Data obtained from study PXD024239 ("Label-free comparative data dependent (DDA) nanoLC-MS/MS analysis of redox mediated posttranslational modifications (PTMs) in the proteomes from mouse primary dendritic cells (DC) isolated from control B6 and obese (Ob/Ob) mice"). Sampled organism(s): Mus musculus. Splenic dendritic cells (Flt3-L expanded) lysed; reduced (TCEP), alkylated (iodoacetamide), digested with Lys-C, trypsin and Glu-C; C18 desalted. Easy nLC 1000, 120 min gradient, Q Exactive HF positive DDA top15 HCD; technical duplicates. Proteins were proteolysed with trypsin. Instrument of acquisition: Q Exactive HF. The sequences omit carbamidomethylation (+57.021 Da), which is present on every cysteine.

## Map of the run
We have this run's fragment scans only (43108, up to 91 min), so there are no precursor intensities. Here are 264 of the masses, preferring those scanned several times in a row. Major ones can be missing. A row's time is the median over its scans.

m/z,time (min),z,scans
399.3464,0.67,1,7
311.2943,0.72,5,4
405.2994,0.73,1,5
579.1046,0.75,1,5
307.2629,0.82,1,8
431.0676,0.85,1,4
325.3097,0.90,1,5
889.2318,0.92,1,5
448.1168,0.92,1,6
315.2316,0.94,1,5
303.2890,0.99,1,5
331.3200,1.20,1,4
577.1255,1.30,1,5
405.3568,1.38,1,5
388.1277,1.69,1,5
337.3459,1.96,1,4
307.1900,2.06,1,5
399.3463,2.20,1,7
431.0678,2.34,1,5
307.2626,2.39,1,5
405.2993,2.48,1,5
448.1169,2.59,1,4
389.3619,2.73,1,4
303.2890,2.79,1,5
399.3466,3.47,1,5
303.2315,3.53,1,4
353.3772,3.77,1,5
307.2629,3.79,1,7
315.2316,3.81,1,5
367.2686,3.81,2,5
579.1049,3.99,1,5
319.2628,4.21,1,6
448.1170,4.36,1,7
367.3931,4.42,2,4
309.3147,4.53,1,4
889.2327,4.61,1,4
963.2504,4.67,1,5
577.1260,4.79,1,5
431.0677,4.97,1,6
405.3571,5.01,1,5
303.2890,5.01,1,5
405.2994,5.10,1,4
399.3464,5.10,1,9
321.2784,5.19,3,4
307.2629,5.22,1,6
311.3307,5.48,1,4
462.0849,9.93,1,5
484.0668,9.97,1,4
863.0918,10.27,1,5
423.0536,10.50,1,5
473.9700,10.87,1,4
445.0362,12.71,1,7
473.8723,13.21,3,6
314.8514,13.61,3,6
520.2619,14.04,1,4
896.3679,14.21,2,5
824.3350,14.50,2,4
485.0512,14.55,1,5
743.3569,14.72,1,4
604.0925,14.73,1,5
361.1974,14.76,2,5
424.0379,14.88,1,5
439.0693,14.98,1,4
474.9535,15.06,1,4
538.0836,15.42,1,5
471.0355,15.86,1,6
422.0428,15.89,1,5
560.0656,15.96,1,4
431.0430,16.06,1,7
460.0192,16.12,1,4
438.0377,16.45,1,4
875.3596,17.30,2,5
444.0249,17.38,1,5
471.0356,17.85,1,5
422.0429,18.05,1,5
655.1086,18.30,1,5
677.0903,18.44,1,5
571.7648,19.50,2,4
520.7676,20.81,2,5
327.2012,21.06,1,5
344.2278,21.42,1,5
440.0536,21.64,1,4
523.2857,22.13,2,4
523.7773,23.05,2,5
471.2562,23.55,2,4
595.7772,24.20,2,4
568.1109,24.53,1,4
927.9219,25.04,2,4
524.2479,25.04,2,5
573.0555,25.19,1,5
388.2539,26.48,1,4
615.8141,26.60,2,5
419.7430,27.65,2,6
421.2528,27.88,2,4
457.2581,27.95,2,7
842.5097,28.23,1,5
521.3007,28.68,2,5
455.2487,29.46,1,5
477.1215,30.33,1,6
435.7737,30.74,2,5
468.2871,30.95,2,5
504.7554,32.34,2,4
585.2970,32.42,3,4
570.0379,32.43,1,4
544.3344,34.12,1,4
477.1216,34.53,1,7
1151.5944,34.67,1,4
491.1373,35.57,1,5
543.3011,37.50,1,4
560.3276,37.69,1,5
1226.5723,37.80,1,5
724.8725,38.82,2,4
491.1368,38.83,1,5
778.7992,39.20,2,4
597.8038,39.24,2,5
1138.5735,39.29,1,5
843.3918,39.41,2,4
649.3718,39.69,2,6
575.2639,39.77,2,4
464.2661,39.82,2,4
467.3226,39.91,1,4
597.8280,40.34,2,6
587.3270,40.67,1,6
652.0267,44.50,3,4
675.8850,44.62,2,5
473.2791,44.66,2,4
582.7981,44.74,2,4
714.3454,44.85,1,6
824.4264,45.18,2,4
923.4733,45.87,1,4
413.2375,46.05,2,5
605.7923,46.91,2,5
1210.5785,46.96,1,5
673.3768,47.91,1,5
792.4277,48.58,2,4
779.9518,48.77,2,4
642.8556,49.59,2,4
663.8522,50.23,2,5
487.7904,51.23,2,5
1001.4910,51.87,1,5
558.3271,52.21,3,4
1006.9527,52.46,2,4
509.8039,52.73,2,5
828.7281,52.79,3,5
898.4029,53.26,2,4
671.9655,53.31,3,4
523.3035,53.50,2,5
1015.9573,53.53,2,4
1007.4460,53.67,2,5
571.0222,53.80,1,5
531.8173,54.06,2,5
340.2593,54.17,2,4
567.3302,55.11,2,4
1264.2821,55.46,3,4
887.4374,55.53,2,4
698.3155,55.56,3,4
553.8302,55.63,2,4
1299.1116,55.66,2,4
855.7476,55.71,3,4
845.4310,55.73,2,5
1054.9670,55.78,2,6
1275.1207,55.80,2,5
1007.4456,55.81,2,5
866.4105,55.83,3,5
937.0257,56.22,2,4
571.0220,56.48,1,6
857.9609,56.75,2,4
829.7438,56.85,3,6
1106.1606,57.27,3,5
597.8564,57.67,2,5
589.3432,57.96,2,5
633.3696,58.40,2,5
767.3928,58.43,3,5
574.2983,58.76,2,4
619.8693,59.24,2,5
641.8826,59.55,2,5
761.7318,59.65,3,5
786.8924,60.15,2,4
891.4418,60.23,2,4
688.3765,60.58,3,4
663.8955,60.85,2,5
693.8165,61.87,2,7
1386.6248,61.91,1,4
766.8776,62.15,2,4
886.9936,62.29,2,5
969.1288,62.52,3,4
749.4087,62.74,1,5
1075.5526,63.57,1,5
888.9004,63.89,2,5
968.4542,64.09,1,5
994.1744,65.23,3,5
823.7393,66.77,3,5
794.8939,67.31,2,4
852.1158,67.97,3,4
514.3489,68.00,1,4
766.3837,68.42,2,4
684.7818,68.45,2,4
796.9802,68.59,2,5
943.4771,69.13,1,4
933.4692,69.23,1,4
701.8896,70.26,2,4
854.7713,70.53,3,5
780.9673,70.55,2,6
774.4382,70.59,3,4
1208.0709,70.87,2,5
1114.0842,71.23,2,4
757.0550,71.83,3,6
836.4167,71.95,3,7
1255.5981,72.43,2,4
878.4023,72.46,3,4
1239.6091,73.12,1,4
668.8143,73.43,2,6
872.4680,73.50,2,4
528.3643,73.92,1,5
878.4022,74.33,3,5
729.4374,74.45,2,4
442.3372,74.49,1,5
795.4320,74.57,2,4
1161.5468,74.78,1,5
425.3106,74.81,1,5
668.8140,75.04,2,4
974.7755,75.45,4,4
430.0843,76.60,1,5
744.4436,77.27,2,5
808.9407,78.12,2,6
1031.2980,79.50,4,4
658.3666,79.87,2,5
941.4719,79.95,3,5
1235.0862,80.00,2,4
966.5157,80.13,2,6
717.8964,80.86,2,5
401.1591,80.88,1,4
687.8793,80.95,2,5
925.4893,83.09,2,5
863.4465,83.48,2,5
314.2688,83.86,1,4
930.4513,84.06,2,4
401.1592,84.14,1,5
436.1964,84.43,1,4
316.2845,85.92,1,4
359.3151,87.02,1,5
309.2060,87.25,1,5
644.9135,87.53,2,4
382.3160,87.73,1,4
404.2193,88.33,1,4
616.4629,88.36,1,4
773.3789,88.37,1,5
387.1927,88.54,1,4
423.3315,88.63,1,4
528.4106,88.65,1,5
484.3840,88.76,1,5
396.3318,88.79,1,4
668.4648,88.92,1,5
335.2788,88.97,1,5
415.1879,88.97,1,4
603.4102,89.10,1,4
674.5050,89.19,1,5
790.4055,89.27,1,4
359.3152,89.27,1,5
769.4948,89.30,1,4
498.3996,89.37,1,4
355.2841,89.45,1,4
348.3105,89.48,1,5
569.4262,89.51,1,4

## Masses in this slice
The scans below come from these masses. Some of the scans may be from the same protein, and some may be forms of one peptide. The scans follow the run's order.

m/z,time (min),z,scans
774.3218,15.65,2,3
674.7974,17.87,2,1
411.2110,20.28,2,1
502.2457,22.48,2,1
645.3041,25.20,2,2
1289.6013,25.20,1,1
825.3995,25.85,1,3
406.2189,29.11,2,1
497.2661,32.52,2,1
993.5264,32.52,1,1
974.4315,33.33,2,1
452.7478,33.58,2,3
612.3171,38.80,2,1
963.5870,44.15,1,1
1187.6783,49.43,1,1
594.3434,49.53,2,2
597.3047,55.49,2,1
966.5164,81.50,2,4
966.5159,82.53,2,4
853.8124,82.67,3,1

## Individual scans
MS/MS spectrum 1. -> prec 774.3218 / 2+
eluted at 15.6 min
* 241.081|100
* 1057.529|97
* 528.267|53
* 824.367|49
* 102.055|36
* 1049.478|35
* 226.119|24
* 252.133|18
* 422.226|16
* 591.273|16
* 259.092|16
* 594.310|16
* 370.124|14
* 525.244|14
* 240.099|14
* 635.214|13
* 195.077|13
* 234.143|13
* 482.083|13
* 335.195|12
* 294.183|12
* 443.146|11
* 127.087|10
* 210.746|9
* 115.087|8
Ion assignments:
234.143 → y2
335.195 → y3
422.226 → y4
594.310 → y6
824.367 → y8
1049.478 → y10
525.244 → y10²⁺
241.081 → b2
370.124 → b3
226.119 → internal PQ
259.092 → internal EE
102.055 → imm. E
Candidate peptides:
1) [Gln->pyro-Glu]-QEEEPQDDTASTSK (99%)
From: Nucleolar RNA helicase 2 (Ddx21, Q9JIK5)

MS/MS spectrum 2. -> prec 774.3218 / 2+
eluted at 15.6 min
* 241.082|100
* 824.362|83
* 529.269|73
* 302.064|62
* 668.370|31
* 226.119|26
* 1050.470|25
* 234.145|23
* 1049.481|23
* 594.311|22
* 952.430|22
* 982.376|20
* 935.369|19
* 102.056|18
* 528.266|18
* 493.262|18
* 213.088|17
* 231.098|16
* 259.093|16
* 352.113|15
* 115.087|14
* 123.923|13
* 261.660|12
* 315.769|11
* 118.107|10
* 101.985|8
The same precursor as scan 1 and at about the same time. Shared peaks include scan 1's b2, y2, y6, y8 and y10.
Ion assignments:
234.145 → y2
493.262 → y5
594.311 → y6
824.362 → y8
952.430 → y9
1049.481 → y10
241.082 → b2
352.113 → b3-H2O
213.088 → a2
226.119 → internal PQ
231.098 → internal EE-CO
259.093 → internal EE
102.056 → imm. E
Candidate peptides:
1) [Gln->pyro-Glu]-QEEEPQDDTASTSK (99%)
From: Nucleolar RNA helicase 2 (Ddx21, Q9JIK5)

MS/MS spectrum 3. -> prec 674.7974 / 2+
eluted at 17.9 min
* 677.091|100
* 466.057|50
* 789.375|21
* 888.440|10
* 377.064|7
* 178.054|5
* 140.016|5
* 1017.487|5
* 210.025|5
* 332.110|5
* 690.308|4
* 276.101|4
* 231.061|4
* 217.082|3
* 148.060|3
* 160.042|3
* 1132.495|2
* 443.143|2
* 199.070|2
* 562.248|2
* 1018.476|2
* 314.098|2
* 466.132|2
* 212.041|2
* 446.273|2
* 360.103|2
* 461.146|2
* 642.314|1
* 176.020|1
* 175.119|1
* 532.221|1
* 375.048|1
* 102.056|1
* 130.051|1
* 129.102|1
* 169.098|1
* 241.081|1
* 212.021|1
Ion assignments:
148.060 → y1
562.248 → y4
690.308 → y5
789.375 → y6
888.440 → y7
1017.487 → y8
1132.495 → y9
217.082 → b2
332.110 → b3
461.146 → b4
130.051 → y1-H2O
199.070 → b2-H2O
314.098 → b3-H2O
443.143 → b4-H2O
360.103 → internal DDE
102.056 → imm. E
Candidate peptides:
1) TDDEVVQREEE (99%)
From: Endoplasmin (Hsp90b1, P08113)

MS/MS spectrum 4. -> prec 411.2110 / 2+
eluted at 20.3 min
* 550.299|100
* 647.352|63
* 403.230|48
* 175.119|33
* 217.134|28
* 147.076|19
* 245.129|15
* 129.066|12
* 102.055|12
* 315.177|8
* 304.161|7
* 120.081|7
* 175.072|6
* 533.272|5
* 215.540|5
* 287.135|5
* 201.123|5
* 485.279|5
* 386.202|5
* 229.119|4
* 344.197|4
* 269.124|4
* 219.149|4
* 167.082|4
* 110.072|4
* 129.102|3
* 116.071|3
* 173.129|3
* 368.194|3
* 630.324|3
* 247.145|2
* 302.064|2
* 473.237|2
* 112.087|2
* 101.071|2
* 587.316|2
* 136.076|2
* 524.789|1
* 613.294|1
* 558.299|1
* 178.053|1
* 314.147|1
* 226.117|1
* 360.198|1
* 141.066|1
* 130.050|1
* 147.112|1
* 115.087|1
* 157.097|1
Ion assignments:
175.119 → y1
304.161 → y2
403.230 → y3
550.299 → y4
647.352 → y5
175.072 → b2
287.135 → y2-NH3
386.202 → y3-NH3
533.272 → y4-NH3
630.324 → y5-NH3
315.177 → y5-H2O²⁺
147.076 → a2
201.123 → internal VE-CO
217.134 → internal PF-CO
219.149 → internal FV-CO
229.119 → internal VE
245.129 → internal PF
247.145 → internal FV
344.197 → internal PFV
473.237 → internal PFVE
102.055 → imm. E
112.087 → imm. R-NH3
120.081 → imm. F
Candidate peptides:
1) SSPFVER (99%)
From: Endoplasmin (Hsp90b1, P08113)

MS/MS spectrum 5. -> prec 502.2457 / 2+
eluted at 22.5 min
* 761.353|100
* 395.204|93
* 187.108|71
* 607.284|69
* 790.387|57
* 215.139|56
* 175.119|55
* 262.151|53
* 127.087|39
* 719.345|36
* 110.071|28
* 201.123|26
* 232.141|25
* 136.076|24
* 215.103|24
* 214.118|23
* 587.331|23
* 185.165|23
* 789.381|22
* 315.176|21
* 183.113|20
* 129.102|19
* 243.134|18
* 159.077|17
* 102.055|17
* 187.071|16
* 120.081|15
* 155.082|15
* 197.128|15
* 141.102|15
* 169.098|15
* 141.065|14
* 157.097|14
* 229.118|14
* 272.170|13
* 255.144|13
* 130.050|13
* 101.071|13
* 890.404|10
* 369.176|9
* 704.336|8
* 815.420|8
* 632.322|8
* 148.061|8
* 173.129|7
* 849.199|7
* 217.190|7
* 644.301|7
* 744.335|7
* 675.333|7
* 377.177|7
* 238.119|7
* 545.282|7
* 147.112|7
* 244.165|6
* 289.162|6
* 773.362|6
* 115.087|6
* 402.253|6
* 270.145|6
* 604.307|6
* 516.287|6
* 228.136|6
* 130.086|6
Ion assignments:
175.119 → y1
395.204 → y3
607.284 → y5
704.336 → y6
761.353 → y7
890.404 → y8
243.134 → b2
744.335 → y7-NH3
215.139 → a2
102.055 → imm. E
136.076 → imm. Y
Candidate peptides:
1) LEGPPDGYR (99%)
From: Nucleolar RNA helicase 2 (Ddx21, Q9JIK5)

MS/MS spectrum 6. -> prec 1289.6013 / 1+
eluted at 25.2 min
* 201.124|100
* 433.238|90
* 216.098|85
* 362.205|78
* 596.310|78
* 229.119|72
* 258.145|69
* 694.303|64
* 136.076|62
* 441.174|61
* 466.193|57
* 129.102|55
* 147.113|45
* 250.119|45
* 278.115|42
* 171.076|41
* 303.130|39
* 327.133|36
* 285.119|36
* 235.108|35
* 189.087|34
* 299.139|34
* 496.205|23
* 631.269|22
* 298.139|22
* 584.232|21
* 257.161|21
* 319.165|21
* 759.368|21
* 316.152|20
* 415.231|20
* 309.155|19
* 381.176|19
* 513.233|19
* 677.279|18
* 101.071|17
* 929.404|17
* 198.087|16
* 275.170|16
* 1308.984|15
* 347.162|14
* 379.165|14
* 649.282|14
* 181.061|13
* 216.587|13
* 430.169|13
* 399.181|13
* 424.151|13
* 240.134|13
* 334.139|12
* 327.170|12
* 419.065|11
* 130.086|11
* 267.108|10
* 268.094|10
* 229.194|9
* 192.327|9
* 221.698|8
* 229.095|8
Ion assignments:
147.113 → y1
275.170 → y2
362.205 → y3
433.238 → y4
596.310 → y5
759.368 → y6
229.119 → b2
316.152 → b3
694.303 → b6
129.102 → y1-H2O
257.161 → y2-H2O
415.231 → y4-H2O
513.233 → b5-H2O
677.279 → b6-NH3
201.124 → a2
285.119 → internal STN-H2O
303.130 → internal STN
379.165 → internal TNY
441.174 → internal NYY
466.193 → internal STNY
101.071 → imm. Q
136.076 → imm. Y
Candidate peptides:
1) DISTNYYASQK (99%)
From: Endoplasmin (Hsp90b1, P08113)

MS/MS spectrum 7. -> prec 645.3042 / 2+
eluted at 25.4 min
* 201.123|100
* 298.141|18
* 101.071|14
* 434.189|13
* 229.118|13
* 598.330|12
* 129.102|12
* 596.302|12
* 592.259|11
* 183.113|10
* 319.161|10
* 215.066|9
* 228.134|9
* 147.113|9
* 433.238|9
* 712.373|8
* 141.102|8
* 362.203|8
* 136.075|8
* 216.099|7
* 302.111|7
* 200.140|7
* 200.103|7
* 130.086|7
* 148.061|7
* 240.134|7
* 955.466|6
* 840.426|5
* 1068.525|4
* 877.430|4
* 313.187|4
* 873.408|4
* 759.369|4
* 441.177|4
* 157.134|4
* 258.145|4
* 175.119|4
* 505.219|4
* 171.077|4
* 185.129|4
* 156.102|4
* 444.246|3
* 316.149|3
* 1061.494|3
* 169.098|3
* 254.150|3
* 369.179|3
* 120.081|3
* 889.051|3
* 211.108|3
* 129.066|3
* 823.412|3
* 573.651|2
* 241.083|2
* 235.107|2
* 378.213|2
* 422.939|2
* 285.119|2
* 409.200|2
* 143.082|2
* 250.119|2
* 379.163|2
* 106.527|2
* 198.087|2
Same neutral mass as scan 6, at another charge and at about the same time. Recurring here: scan 6's b2, b3, y1, y3, y4, y5 and y6.
Ion assignments:
147.113 → y1
362.203 → y3
433.238 → y4
596.302 → y5
759.369 → y6
873.408 → y7
1061.494 → y9
229.118 → b2
316.149 → b3
129.102 → y1-H2O
130.086 → y1-NH3
258.145 → y2-NH3
211.108 → b2-H2O
298.141 → b3-H2O
201.123 → a2
198.087 → internal TN-H2O
216.099 → internal TN
235.107 → internal YA
379.163 → internal TNY
441.177 → internal NYY
101.071 → imm. Q
136.075 → imm. Y
Candidate peptides:
1) DISTNYYASQK (99%)
From: Endoplasmin (Hsp90b1, P08113)

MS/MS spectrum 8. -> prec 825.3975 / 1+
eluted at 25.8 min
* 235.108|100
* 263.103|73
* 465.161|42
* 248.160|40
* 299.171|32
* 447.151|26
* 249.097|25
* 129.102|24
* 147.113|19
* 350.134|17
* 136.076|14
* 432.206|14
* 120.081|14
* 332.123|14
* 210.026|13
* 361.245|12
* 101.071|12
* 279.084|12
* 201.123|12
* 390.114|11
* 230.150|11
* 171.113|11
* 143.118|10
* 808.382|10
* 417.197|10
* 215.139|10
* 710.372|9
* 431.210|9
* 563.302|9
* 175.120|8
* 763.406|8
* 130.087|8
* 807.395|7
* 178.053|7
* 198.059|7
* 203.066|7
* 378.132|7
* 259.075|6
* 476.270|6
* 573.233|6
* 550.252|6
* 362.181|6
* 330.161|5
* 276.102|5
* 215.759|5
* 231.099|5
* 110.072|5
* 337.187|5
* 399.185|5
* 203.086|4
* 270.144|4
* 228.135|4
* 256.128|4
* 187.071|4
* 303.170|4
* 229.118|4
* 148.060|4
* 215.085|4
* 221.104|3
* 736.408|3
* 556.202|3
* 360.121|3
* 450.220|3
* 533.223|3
Ion assignments:
147.113 → y1
248.160 → y2
361.245 → y3
476.270 → y4
563.302 → y5
710.372 → y6
263.103 → b2
350.134 → b3
465.161 → b4
129.102 → y1-H2O
230.150 → y2-H2O
447.151 → b4-H2O
235.108 → a2
807.395 → p-H2O
201.123 → internal DI-CO
203.066 → internal SD
215.139 → internal IT
229.118 → internal DI
417.197 → internal SDIT
120.081 → imm. F
Candidate peptides:
1) DFSDITK (99%)
From: Nucleolar RNA helicase 2 (Ddx21, Q9JIK5)

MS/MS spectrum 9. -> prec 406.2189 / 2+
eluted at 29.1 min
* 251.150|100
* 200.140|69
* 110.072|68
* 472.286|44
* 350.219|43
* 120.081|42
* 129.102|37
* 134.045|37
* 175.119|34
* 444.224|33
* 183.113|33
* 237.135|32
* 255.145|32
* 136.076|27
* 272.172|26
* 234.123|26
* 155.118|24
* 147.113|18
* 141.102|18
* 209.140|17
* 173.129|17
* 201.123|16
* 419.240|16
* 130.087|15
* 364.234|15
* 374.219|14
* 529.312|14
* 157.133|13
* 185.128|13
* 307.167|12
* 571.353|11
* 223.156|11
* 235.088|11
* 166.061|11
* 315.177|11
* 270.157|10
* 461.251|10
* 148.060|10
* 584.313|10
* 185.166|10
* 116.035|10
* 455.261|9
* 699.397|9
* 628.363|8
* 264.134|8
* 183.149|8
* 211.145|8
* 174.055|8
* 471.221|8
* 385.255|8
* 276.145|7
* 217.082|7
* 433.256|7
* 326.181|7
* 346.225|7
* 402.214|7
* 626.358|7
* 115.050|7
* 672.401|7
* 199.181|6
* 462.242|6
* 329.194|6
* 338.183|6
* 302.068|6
Ion assignments:
134.045 → y1
235.088 → y2
471.221 → y4
584.313 → y5
116.035 → y1-H2O
217.082 → y2-H2O
461.251 → b4-NH3
200.140 → a2
110.072 → imm. H
Candidate peptides:
1) NLLHVTD (55%)
From: Endoplasmin (Hsp90b1, P08113), if the peptide is right

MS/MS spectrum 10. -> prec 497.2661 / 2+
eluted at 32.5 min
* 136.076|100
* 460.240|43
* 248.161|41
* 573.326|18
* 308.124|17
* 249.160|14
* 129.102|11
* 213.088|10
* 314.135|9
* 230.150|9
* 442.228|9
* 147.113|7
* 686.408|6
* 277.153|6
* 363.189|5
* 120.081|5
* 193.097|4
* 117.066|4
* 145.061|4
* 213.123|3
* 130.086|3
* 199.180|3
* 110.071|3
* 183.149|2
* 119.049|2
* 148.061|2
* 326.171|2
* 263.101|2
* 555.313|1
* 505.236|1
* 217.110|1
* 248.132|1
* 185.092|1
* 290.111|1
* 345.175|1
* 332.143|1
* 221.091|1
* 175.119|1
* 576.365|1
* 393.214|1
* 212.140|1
Ion assignments:
147.113 → y1
248.161 → y2
363.189 → y3
460.240 → y4
573.326 → y5
686.408 → y6
145.061 → b2
308.124 → b3
129.102 → y1-H2O
130.086 → y1-NH3
230.150 → y2-H2O
345.175 → y3-H2O
442.228 → y4-H2O
555.313 → y5-H2O
290.111 → b3-H2O
117.066 → a2
185.092 → internal PD-CO
193.097 → internal GY-CO
213.088 → internal PD
221.091 → internal GY
249.160 → internal YL-CO
277.153 → internal YL
314.135 → internal PDT
326.171 → internal LPD
136.076 → imm. Y
Candidate peptides:
1) SGYLLPDTK (99%)
From: Endoplasmin (Hsp90b1, P08113)

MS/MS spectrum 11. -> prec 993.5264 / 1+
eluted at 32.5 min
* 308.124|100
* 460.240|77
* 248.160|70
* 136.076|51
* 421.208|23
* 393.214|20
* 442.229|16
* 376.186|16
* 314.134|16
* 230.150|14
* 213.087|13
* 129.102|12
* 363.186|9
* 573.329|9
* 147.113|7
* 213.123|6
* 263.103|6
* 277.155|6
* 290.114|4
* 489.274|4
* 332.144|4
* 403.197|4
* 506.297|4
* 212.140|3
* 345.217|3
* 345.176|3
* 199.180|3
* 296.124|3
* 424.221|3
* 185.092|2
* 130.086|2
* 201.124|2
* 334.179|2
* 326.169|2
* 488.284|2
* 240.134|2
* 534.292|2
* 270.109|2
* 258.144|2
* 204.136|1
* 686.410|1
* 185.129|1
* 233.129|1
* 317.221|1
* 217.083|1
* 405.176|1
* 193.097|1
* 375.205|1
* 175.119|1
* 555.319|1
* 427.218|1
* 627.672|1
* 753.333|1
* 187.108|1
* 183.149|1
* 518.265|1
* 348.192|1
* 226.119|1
The same neutral mass as scan 10, in a different charge state and at about the same time. Recurring here: scan 10's b3, y1, y2, y3, y4, y5 and y6.
Ion assignments:
147.113 → y1
248.160 → y2
363.186 → y3
460.240 → y4
573.329 → y5
686.410 → y6
308.124 → b3
421.208 → b4
534.292 → b5
129.102 → y1-H2O
230.150 → y2-H2O
345.176 → y3-H2O
442.229 → y4-H2O
555.319 → y5-H2O
403.197 → b4-H2O
393.214 → a4
506.297 → a5
185.092 → internal PD-CO
213.087 → internal PD
217.083 → internal DT
277.155 → internal YL
296.124 → internal PDT-H2O
314.134 → internal PDT
326.169 → internal LPD
427.218 → internal LPDT
136.076 → imm. Y
Candidate peptides:
1) SGYLLPDTK (99%)
From: Endoplasmin (Hsp90b1, P08113)

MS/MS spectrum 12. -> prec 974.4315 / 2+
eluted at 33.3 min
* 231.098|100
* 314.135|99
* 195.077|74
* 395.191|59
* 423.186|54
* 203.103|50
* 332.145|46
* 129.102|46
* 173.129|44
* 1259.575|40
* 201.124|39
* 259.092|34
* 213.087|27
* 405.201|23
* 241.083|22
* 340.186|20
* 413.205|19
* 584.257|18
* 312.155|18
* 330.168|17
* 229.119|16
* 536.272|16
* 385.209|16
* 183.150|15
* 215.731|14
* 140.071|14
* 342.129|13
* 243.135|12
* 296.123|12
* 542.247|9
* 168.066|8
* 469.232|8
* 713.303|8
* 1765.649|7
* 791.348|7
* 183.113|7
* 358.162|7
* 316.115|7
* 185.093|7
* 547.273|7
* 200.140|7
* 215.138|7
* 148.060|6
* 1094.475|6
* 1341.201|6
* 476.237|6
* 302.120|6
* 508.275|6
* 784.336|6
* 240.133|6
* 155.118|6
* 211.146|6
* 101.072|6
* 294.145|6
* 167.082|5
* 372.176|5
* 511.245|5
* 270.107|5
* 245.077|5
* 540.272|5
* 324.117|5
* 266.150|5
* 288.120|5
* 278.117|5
Ion assignments:
148.060 → y1
405.201 → y3
476.237 → y4
547.273 → y5
791.348 → y7
1259.575 → y11
231.098 → b2
332.145 → b3
259.092 → y2-H2O
213.087 → b2-H2O
314.135 → b3-H2O
413.205 → b4-H2O
542.247 → b5-H2O
203.103 → a2
312.155 → internal ETV-H2O
316.115 → internal DEA
330.168 → internal ETV
340.186 → internal EPL
358.162 → internal VEE
372.176 → internal LEE
469.232 → internal EEPL
584.257 → internal PLEED
713.303 → internal PLEEDE
Candidate peptides:
1) TETVEEPLEEDEAAKEE (99%)
From: Endoplasmin (Hsp90b1, P08113)

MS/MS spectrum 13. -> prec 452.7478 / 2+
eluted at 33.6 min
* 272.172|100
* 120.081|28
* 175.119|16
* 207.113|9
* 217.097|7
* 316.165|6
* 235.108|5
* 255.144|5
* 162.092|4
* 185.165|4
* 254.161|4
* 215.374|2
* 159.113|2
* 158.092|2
Ion assignments:
175.119 → y1
272.172 → y2
235.108 → b2
158.092 → y1-NH3
254.161 → y2-H2O
255.144 → y2-NH3
217.097 → b2-H2O
316.165 → b3-H2O
207.113 → a2
120.081 → imm. F
Candidate peptides:
1) FSVIADPR (70%)
From: Endoplasmin (Hsp90b1, P08113), if the peptide is right

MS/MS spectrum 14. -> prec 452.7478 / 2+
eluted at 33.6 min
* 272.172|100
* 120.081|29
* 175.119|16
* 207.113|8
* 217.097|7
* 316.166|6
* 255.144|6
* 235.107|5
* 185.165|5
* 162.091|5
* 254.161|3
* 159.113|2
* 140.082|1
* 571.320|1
Ion assignments:
175.119 → y1
272.172 → y2
571.320 → y5
235.107 → b2
254.161 → y2-H2O
255.144 → y2-NH3
217.097 → b2-H2O
316.166 → b3-H2O
207.113 → a2
120.081 → imm. F
Candidate peptides:
1) FSVIADPR (99%)
From: Endoplasmin (Hsp90b1, P08113)

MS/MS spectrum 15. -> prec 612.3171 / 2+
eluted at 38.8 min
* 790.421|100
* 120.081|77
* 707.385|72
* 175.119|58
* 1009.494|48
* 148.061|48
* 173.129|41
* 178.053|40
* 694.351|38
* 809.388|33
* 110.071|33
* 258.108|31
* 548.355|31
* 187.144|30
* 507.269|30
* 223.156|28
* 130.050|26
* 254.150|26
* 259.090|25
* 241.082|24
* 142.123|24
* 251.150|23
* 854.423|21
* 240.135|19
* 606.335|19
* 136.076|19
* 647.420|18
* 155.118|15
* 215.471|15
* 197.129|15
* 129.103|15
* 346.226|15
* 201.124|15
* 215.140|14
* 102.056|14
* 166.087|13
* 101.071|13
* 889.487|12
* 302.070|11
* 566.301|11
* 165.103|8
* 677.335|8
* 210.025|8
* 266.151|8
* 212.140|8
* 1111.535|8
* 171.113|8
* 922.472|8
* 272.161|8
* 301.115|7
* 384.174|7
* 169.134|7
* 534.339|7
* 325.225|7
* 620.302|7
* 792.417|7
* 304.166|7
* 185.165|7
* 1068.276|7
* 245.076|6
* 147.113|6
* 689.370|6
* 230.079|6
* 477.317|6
Ion assignments:
175.119 → y1
304.166 → y2
566.301 → y4
694.351 → y5
809.388 → y6
922.472 → y7
1009.494 → y8
215.140 → b2
677.335 → y5-NH3
197.129 → b2-H2O
187.144 → a2
101.071 → imm. Q
102.056 → imm. E
136.076 → imm. Y
Candidate peptides:
1) ITSLDQYVER (99%)
From: Endoplasmin (Hsp90b1, P08113)

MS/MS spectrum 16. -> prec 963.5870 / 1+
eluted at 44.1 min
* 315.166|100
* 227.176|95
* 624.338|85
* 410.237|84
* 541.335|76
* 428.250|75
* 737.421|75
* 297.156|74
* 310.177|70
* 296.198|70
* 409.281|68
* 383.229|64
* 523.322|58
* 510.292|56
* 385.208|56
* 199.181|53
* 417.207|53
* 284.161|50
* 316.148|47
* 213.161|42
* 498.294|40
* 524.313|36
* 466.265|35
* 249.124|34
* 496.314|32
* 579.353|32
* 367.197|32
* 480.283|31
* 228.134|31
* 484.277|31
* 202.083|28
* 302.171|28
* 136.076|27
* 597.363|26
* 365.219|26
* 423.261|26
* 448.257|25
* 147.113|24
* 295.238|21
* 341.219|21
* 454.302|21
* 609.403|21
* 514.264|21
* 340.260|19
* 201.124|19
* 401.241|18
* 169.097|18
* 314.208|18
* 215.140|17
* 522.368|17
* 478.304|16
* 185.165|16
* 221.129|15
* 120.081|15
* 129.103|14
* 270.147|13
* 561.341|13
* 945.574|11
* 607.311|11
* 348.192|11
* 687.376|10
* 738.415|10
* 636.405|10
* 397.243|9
Ion assignments:
147.113 → y1
310.177 → y2
423.261 → y3
510.292 → y4
624.338 → y5
737.421 → y6
227.176 → b2
340.260 → b3
454.302 → b4
541.335 → b5
129.103 → y1-H2O
607.311 → y5-NH3
523.322 → b5-H2O
524.313 → b5-NH3
636.405 → b6-H2O
199.181 → a2
945.574 → p-H2O
297.156 → internal INS-H2O
315.166 → internal INS
341.219 → internal IIN
428.250 → internal IINS
136.076 → imm. Y
Candidate peptides:
1) LIINSLYK (99%)
From: Endoplasmin (Hsp90b1, P08113)

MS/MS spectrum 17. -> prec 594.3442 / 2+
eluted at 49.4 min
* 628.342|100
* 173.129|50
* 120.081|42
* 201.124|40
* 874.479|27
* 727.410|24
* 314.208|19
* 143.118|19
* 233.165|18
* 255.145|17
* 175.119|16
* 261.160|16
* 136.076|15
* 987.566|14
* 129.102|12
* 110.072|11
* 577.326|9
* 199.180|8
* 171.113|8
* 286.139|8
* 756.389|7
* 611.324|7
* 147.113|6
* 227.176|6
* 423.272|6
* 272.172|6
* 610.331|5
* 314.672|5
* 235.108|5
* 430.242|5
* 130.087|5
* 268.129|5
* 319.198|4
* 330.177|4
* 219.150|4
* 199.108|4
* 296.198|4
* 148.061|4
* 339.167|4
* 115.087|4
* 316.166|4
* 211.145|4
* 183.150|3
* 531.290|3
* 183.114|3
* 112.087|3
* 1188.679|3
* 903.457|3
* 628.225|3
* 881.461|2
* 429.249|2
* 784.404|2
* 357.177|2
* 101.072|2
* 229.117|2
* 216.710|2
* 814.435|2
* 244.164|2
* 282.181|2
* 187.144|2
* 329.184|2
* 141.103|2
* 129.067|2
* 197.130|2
Ion assignments:
175.119 → y1
272.172 → y2
430.242 → y4
531.290 → y5
628.342 → y6
314.672 → y6²⁺
727.410 → y7
874.479 → y8
987.566 → y9
201.124 → b2
314.208 → b3
255.145 → y2-NH3
610.331 → y6-H2O
183.114 → b2-H2O
296.198 → b3-H2O
173.129 → a2
171.113 → internal PT-CO
197.130 → internal VP
199.108 → internal PT
199.180 → internal IL-CO
227.176 → internal IL
233.165 → internal LF-CO
261.160 → internal LF
268.129 → internal PTS-H2O
286.139 → internal PTS
357.177 → internal PTSA
112.087 → imm. R-NH3
120.081 → imm. F
Candidate peptides:
1) SILFVPTSAPR (99%)
From: Endoplasmin (Hsp90b1, P08113)

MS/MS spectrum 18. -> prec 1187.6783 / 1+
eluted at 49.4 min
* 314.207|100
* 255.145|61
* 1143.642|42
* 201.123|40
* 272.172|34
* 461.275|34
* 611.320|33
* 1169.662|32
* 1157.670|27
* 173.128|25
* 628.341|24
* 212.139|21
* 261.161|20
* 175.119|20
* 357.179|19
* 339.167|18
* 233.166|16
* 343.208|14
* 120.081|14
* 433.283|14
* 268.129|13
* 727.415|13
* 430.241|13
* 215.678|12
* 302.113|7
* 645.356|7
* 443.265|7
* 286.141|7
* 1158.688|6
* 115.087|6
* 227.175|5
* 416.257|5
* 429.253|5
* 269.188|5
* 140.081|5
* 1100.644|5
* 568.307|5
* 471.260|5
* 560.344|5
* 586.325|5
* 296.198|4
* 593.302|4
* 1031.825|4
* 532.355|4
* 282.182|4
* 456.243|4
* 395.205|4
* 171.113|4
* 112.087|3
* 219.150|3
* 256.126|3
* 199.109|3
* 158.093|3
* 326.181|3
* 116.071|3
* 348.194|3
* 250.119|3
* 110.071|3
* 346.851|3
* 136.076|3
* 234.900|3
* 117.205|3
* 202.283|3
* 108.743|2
Same neutral mass as scan 17, in a different charge state and at about the same time. Recurring here: scan 17's b2, b3, y1, y2, y4, y6 and y7.
Ion assignments:
175.119 → y1
272.172 → y2
343.208 → y3
430.241 → y4
628.341 → y6
727.415 → y7
1100.644 → y10
201.123 → b2
314.207 → b3
461.275 → b4
560.344 → b5
611.320 → y6-NH3
173.128 → a2
433.283 → a4
1169.662 → p-H2O
171.113 → internal PT-CO
199.109 → internal PT
227.175 → internal IL
233.166 → internal LF-CO
261.161 → internal LF
268.129 → internal PTS-H2O
286.141 → internal PTS
357.179 → internal PTSA
112.087 → imm. R-NH3
120.081 → imm. F
Candidate peptides:
1) SILFVPTSAPR (99%)
From: Endoplasmin (Hsp90b1, P08113)

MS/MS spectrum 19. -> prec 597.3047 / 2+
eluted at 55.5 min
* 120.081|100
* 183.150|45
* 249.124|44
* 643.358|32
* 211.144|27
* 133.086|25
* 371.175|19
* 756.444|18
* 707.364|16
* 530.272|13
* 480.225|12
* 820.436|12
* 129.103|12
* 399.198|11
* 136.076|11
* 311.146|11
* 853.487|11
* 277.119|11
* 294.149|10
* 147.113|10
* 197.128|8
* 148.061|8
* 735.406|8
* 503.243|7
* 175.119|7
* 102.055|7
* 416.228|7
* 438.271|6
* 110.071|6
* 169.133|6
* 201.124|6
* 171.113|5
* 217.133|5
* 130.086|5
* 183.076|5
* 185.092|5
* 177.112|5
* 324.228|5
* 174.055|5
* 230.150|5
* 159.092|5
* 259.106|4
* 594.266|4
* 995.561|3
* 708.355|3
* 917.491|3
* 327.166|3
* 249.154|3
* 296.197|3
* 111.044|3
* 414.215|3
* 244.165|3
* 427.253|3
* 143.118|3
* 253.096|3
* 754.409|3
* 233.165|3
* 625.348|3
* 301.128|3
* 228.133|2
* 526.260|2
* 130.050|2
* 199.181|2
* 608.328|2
Ion assignments:
147.113 → y1
294.149 → y2
480.225 → y3
594.266 → y4
707.364 → y5
820.436 → y6
917.491 → y7
277.119 → b2
129.103 → y1-H2O
130.086 → y1-NH3
230.150 → y2-CH4SO
416.228 → y3-CH4SO
530.272 → y4-CH4SO
643.358 → y5-CH4SO
756.444 → y6-CH4SO
853.487 → y7-CH4SO
259.106 → b2-H2O
249.124 → a2
324.228 → internal PLL
414.215 → internal LNW
438.271 → internal PLLN
102.055 → imm. E
120.081 → imm. F
159.092 → imm. W
Candidate peptides:
1) FEPLLNWM[Oxidation]K (99%)
From: Endoplasmin (Hsp90b1, P08113)

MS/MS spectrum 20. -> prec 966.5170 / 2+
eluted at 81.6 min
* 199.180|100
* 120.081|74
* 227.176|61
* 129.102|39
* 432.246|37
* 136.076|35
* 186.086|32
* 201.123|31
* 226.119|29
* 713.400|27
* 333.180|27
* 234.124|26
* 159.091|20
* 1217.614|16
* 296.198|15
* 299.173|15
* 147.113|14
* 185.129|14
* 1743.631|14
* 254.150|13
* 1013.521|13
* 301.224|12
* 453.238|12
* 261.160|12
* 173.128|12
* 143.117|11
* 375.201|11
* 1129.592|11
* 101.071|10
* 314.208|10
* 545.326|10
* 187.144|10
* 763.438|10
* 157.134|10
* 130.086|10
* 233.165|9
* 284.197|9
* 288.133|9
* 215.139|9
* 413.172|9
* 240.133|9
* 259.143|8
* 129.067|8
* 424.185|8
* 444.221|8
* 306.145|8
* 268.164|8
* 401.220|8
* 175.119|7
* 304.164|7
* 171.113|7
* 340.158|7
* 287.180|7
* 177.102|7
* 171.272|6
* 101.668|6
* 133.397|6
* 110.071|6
Ion assignments:
147.113 → y1
333.180 → y3
432.246 → y4
545.326 → y5
763.438 → y7
1013.521 → y9
1217.614 → y11
227.176 → b2
284.197 → b3
129.102 → y1-H2O
130.086 → y1-NH3
199.180 → a2
143.117 → internal IG-CO
171.113 → internal IG
186.086 → internal GQ
233.165 → internal FL-CO
261.160 → internal FL
288.133 → internal SAF-H2O
299.173 → internal IGQ
304.164 → internal FGV
306.145 → internal SAF
101.071 → imm. Q
120.081 → imm. F
136.076 → imm. Y
Candidate peptides:
1) LIGQFGVGFYSAFLVADK (99%)
From: Endoplasmin (Hsp90b1, P08113)

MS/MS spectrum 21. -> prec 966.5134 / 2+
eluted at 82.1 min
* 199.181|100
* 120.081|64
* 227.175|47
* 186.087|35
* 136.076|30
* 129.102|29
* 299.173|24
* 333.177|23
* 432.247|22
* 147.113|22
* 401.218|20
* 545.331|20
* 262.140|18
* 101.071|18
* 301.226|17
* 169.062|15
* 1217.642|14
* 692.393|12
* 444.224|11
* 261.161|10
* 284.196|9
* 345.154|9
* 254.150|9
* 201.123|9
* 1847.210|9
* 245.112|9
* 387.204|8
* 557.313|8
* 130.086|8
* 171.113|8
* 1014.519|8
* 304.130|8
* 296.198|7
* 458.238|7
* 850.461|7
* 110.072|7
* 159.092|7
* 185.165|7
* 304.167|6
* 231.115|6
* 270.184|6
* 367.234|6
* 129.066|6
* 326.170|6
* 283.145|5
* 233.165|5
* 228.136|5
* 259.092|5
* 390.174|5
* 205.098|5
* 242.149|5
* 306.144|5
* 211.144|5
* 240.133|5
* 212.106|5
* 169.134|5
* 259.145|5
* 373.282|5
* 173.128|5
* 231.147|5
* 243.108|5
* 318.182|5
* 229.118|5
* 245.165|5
The same precursor as scan 20 and at about the same time. Shared peaks include scan 20's b2, b3, y1, y3, y4 and y5.
Ion assignments:
147.113 → y1
262.140 → y2
333.177 → y3
432.247 → y4
545.331 → y5
692.393 → y6
850.461 → y8
1217.642 → y11
227.175 → b2
284.196 → b3
129.102 → y1-H2O
130.086 → y1-NH3
245.112 → y2-NH3
199.181 → a2
171.113 → internal IG
186.087 → internal GQ
205.098 → internal FG
233.165 → internal FL-CO
261.161 → internal FL
299.173 → internal IGQ
304.167 → internal FGV
306.144 → internal SAF
390.174 → internal GQFG
101.071 → imm. Q
120.081 → imm. F
136.076 → imm. Y
Candidate peptides:
1) LIGQFGVGFYSAFLVADK (99%)
From: Endoplasmin (Hsp90b1, P08113)

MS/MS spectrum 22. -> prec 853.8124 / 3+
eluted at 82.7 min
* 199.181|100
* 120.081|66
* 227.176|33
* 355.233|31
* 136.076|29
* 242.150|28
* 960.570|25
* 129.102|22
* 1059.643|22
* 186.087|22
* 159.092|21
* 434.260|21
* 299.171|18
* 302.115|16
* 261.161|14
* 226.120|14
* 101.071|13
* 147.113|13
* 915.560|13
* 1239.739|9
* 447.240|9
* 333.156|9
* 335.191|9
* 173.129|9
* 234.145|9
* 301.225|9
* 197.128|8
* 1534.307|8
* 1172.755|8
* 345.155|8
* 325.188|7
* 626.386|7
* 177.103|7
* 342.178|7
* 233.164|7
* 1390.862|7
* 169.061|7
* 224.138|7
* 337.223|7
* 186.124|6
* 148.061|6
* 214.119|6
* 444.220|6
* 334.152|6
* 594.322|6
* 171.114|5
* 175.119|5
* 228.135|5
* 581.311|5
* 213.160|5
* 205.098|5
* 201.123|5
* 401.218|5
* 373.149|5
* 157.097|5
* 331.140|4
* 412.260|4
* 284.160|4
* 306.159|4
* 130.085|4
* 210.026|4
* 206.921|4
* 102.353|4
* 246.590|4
Compared with scan 20, the neutral mass is about 627.40 Da heavier. Shared peaks include scan 20's b2 and y1. Shifted by that mass: scan 20's y3 to 960.570 (y9 here), y4 to 1059.643 (y10 here).
Ion assignments:
147.113 → y1
234.145 → y2
335.191 → y3
434.260 → y4
960.570 → y9
1059.643 → y10
227.176 → b2
412.260 → b4
129.102 → y1-H2O
130.085 → y1-NH3
159.092 → y3-H2O²⁺
199.181 → a2
157.097 → internal GV
171.114 → internal IG
173.129 → internal VT-CO
177.103 → internal FG-CO
186.087 → internal GQ
201.123 → internal VT
205.098 → internal FG
213.160 → internal LV
214.119 → internal GVG
233.164 → internal FL-CO
261.161 → internal FL
299.171 → internal IGQ
333.156 → internal GQF
101.071 → imm. Q
120.081 → imm. F
136.076 → imm. Y
Candidate peptides:
1) LIGQFGVGFYSAFLVADKVIVTSK (90%)
From: Endoplasmin (Hsp90b1, P08113)

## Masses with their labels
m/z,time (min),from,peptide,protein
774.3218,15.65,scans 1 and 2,[Gln->pyro-Glu]-QEEEPQDDTASTSK,Ddx21
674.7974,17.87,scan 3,TDDEVVQREEE,Hsp90b1
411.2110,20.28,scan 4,SSPFVER,Hsp90b1
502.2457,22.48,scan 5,LEGPPDGYR,Ddx21
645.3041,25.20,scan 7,DISTNYYASQK,Hsp90b1
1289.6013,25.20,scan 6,DISTNYYASQK,Hsp90b1
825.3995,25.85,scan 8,DFSDITK,Ddx21
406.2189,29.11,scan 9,NLLHVTD (uncertain),"Hsp90b1, if the peptide is right"
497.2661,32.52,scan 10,SGYLLPDTK,Hsp90b1
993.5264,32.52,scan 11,SGYLLPDTK,Hsp90b1
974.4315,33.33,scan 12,TETVEEPLEEDEAAKEE,Hsp90b1
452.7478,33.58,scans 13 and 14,FSVIADPR,Hsp90b1
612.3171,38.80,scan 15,ITSLDQYVER,Hsp90b1
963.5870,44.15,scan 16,LIINSLYK,Hsp90b1
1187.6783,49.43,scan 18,SILFVPTSAPR,Hsp90b1
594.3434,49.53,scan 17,SILFVPTSAPR,Hsp90b1
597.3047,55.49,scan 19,FEPLLNWM[Oxidation]K,Hsp90b1
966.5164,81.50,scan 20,LIGQFGVGFYSAFLVADK,Hsp90b1
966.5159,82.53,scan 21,LIGQFGVGFYSAFLVADK,Hsp90b1
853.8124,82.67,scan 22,LIGQFGVGFYSAFLVADKVIVTSK,Hsp90b1

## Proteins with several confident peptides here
- Scans 1, 2, 5 and 8: 3 peptides of Nucleolar RNA helicase 2 (Ddx21, Q9JIK5). These scans cover residues 79-92, 351-357 and 786-794 of its 851 residues.
- Scans 3, 4, 6, 7, 10, 11, 12, 14, 15, 16, 17, 18, 19, 20, 21 and 22: 12 peptides of Endoplasmin (Hsp90b1, P08113). These scans cover residues 44-54, 88-95, 191-214, 230-237, 286-302, 385-395, 521-530, 551-557, 615-623, 672-682 and 725-733 of its 802 residues. Scans 9 and 13 may belong here too.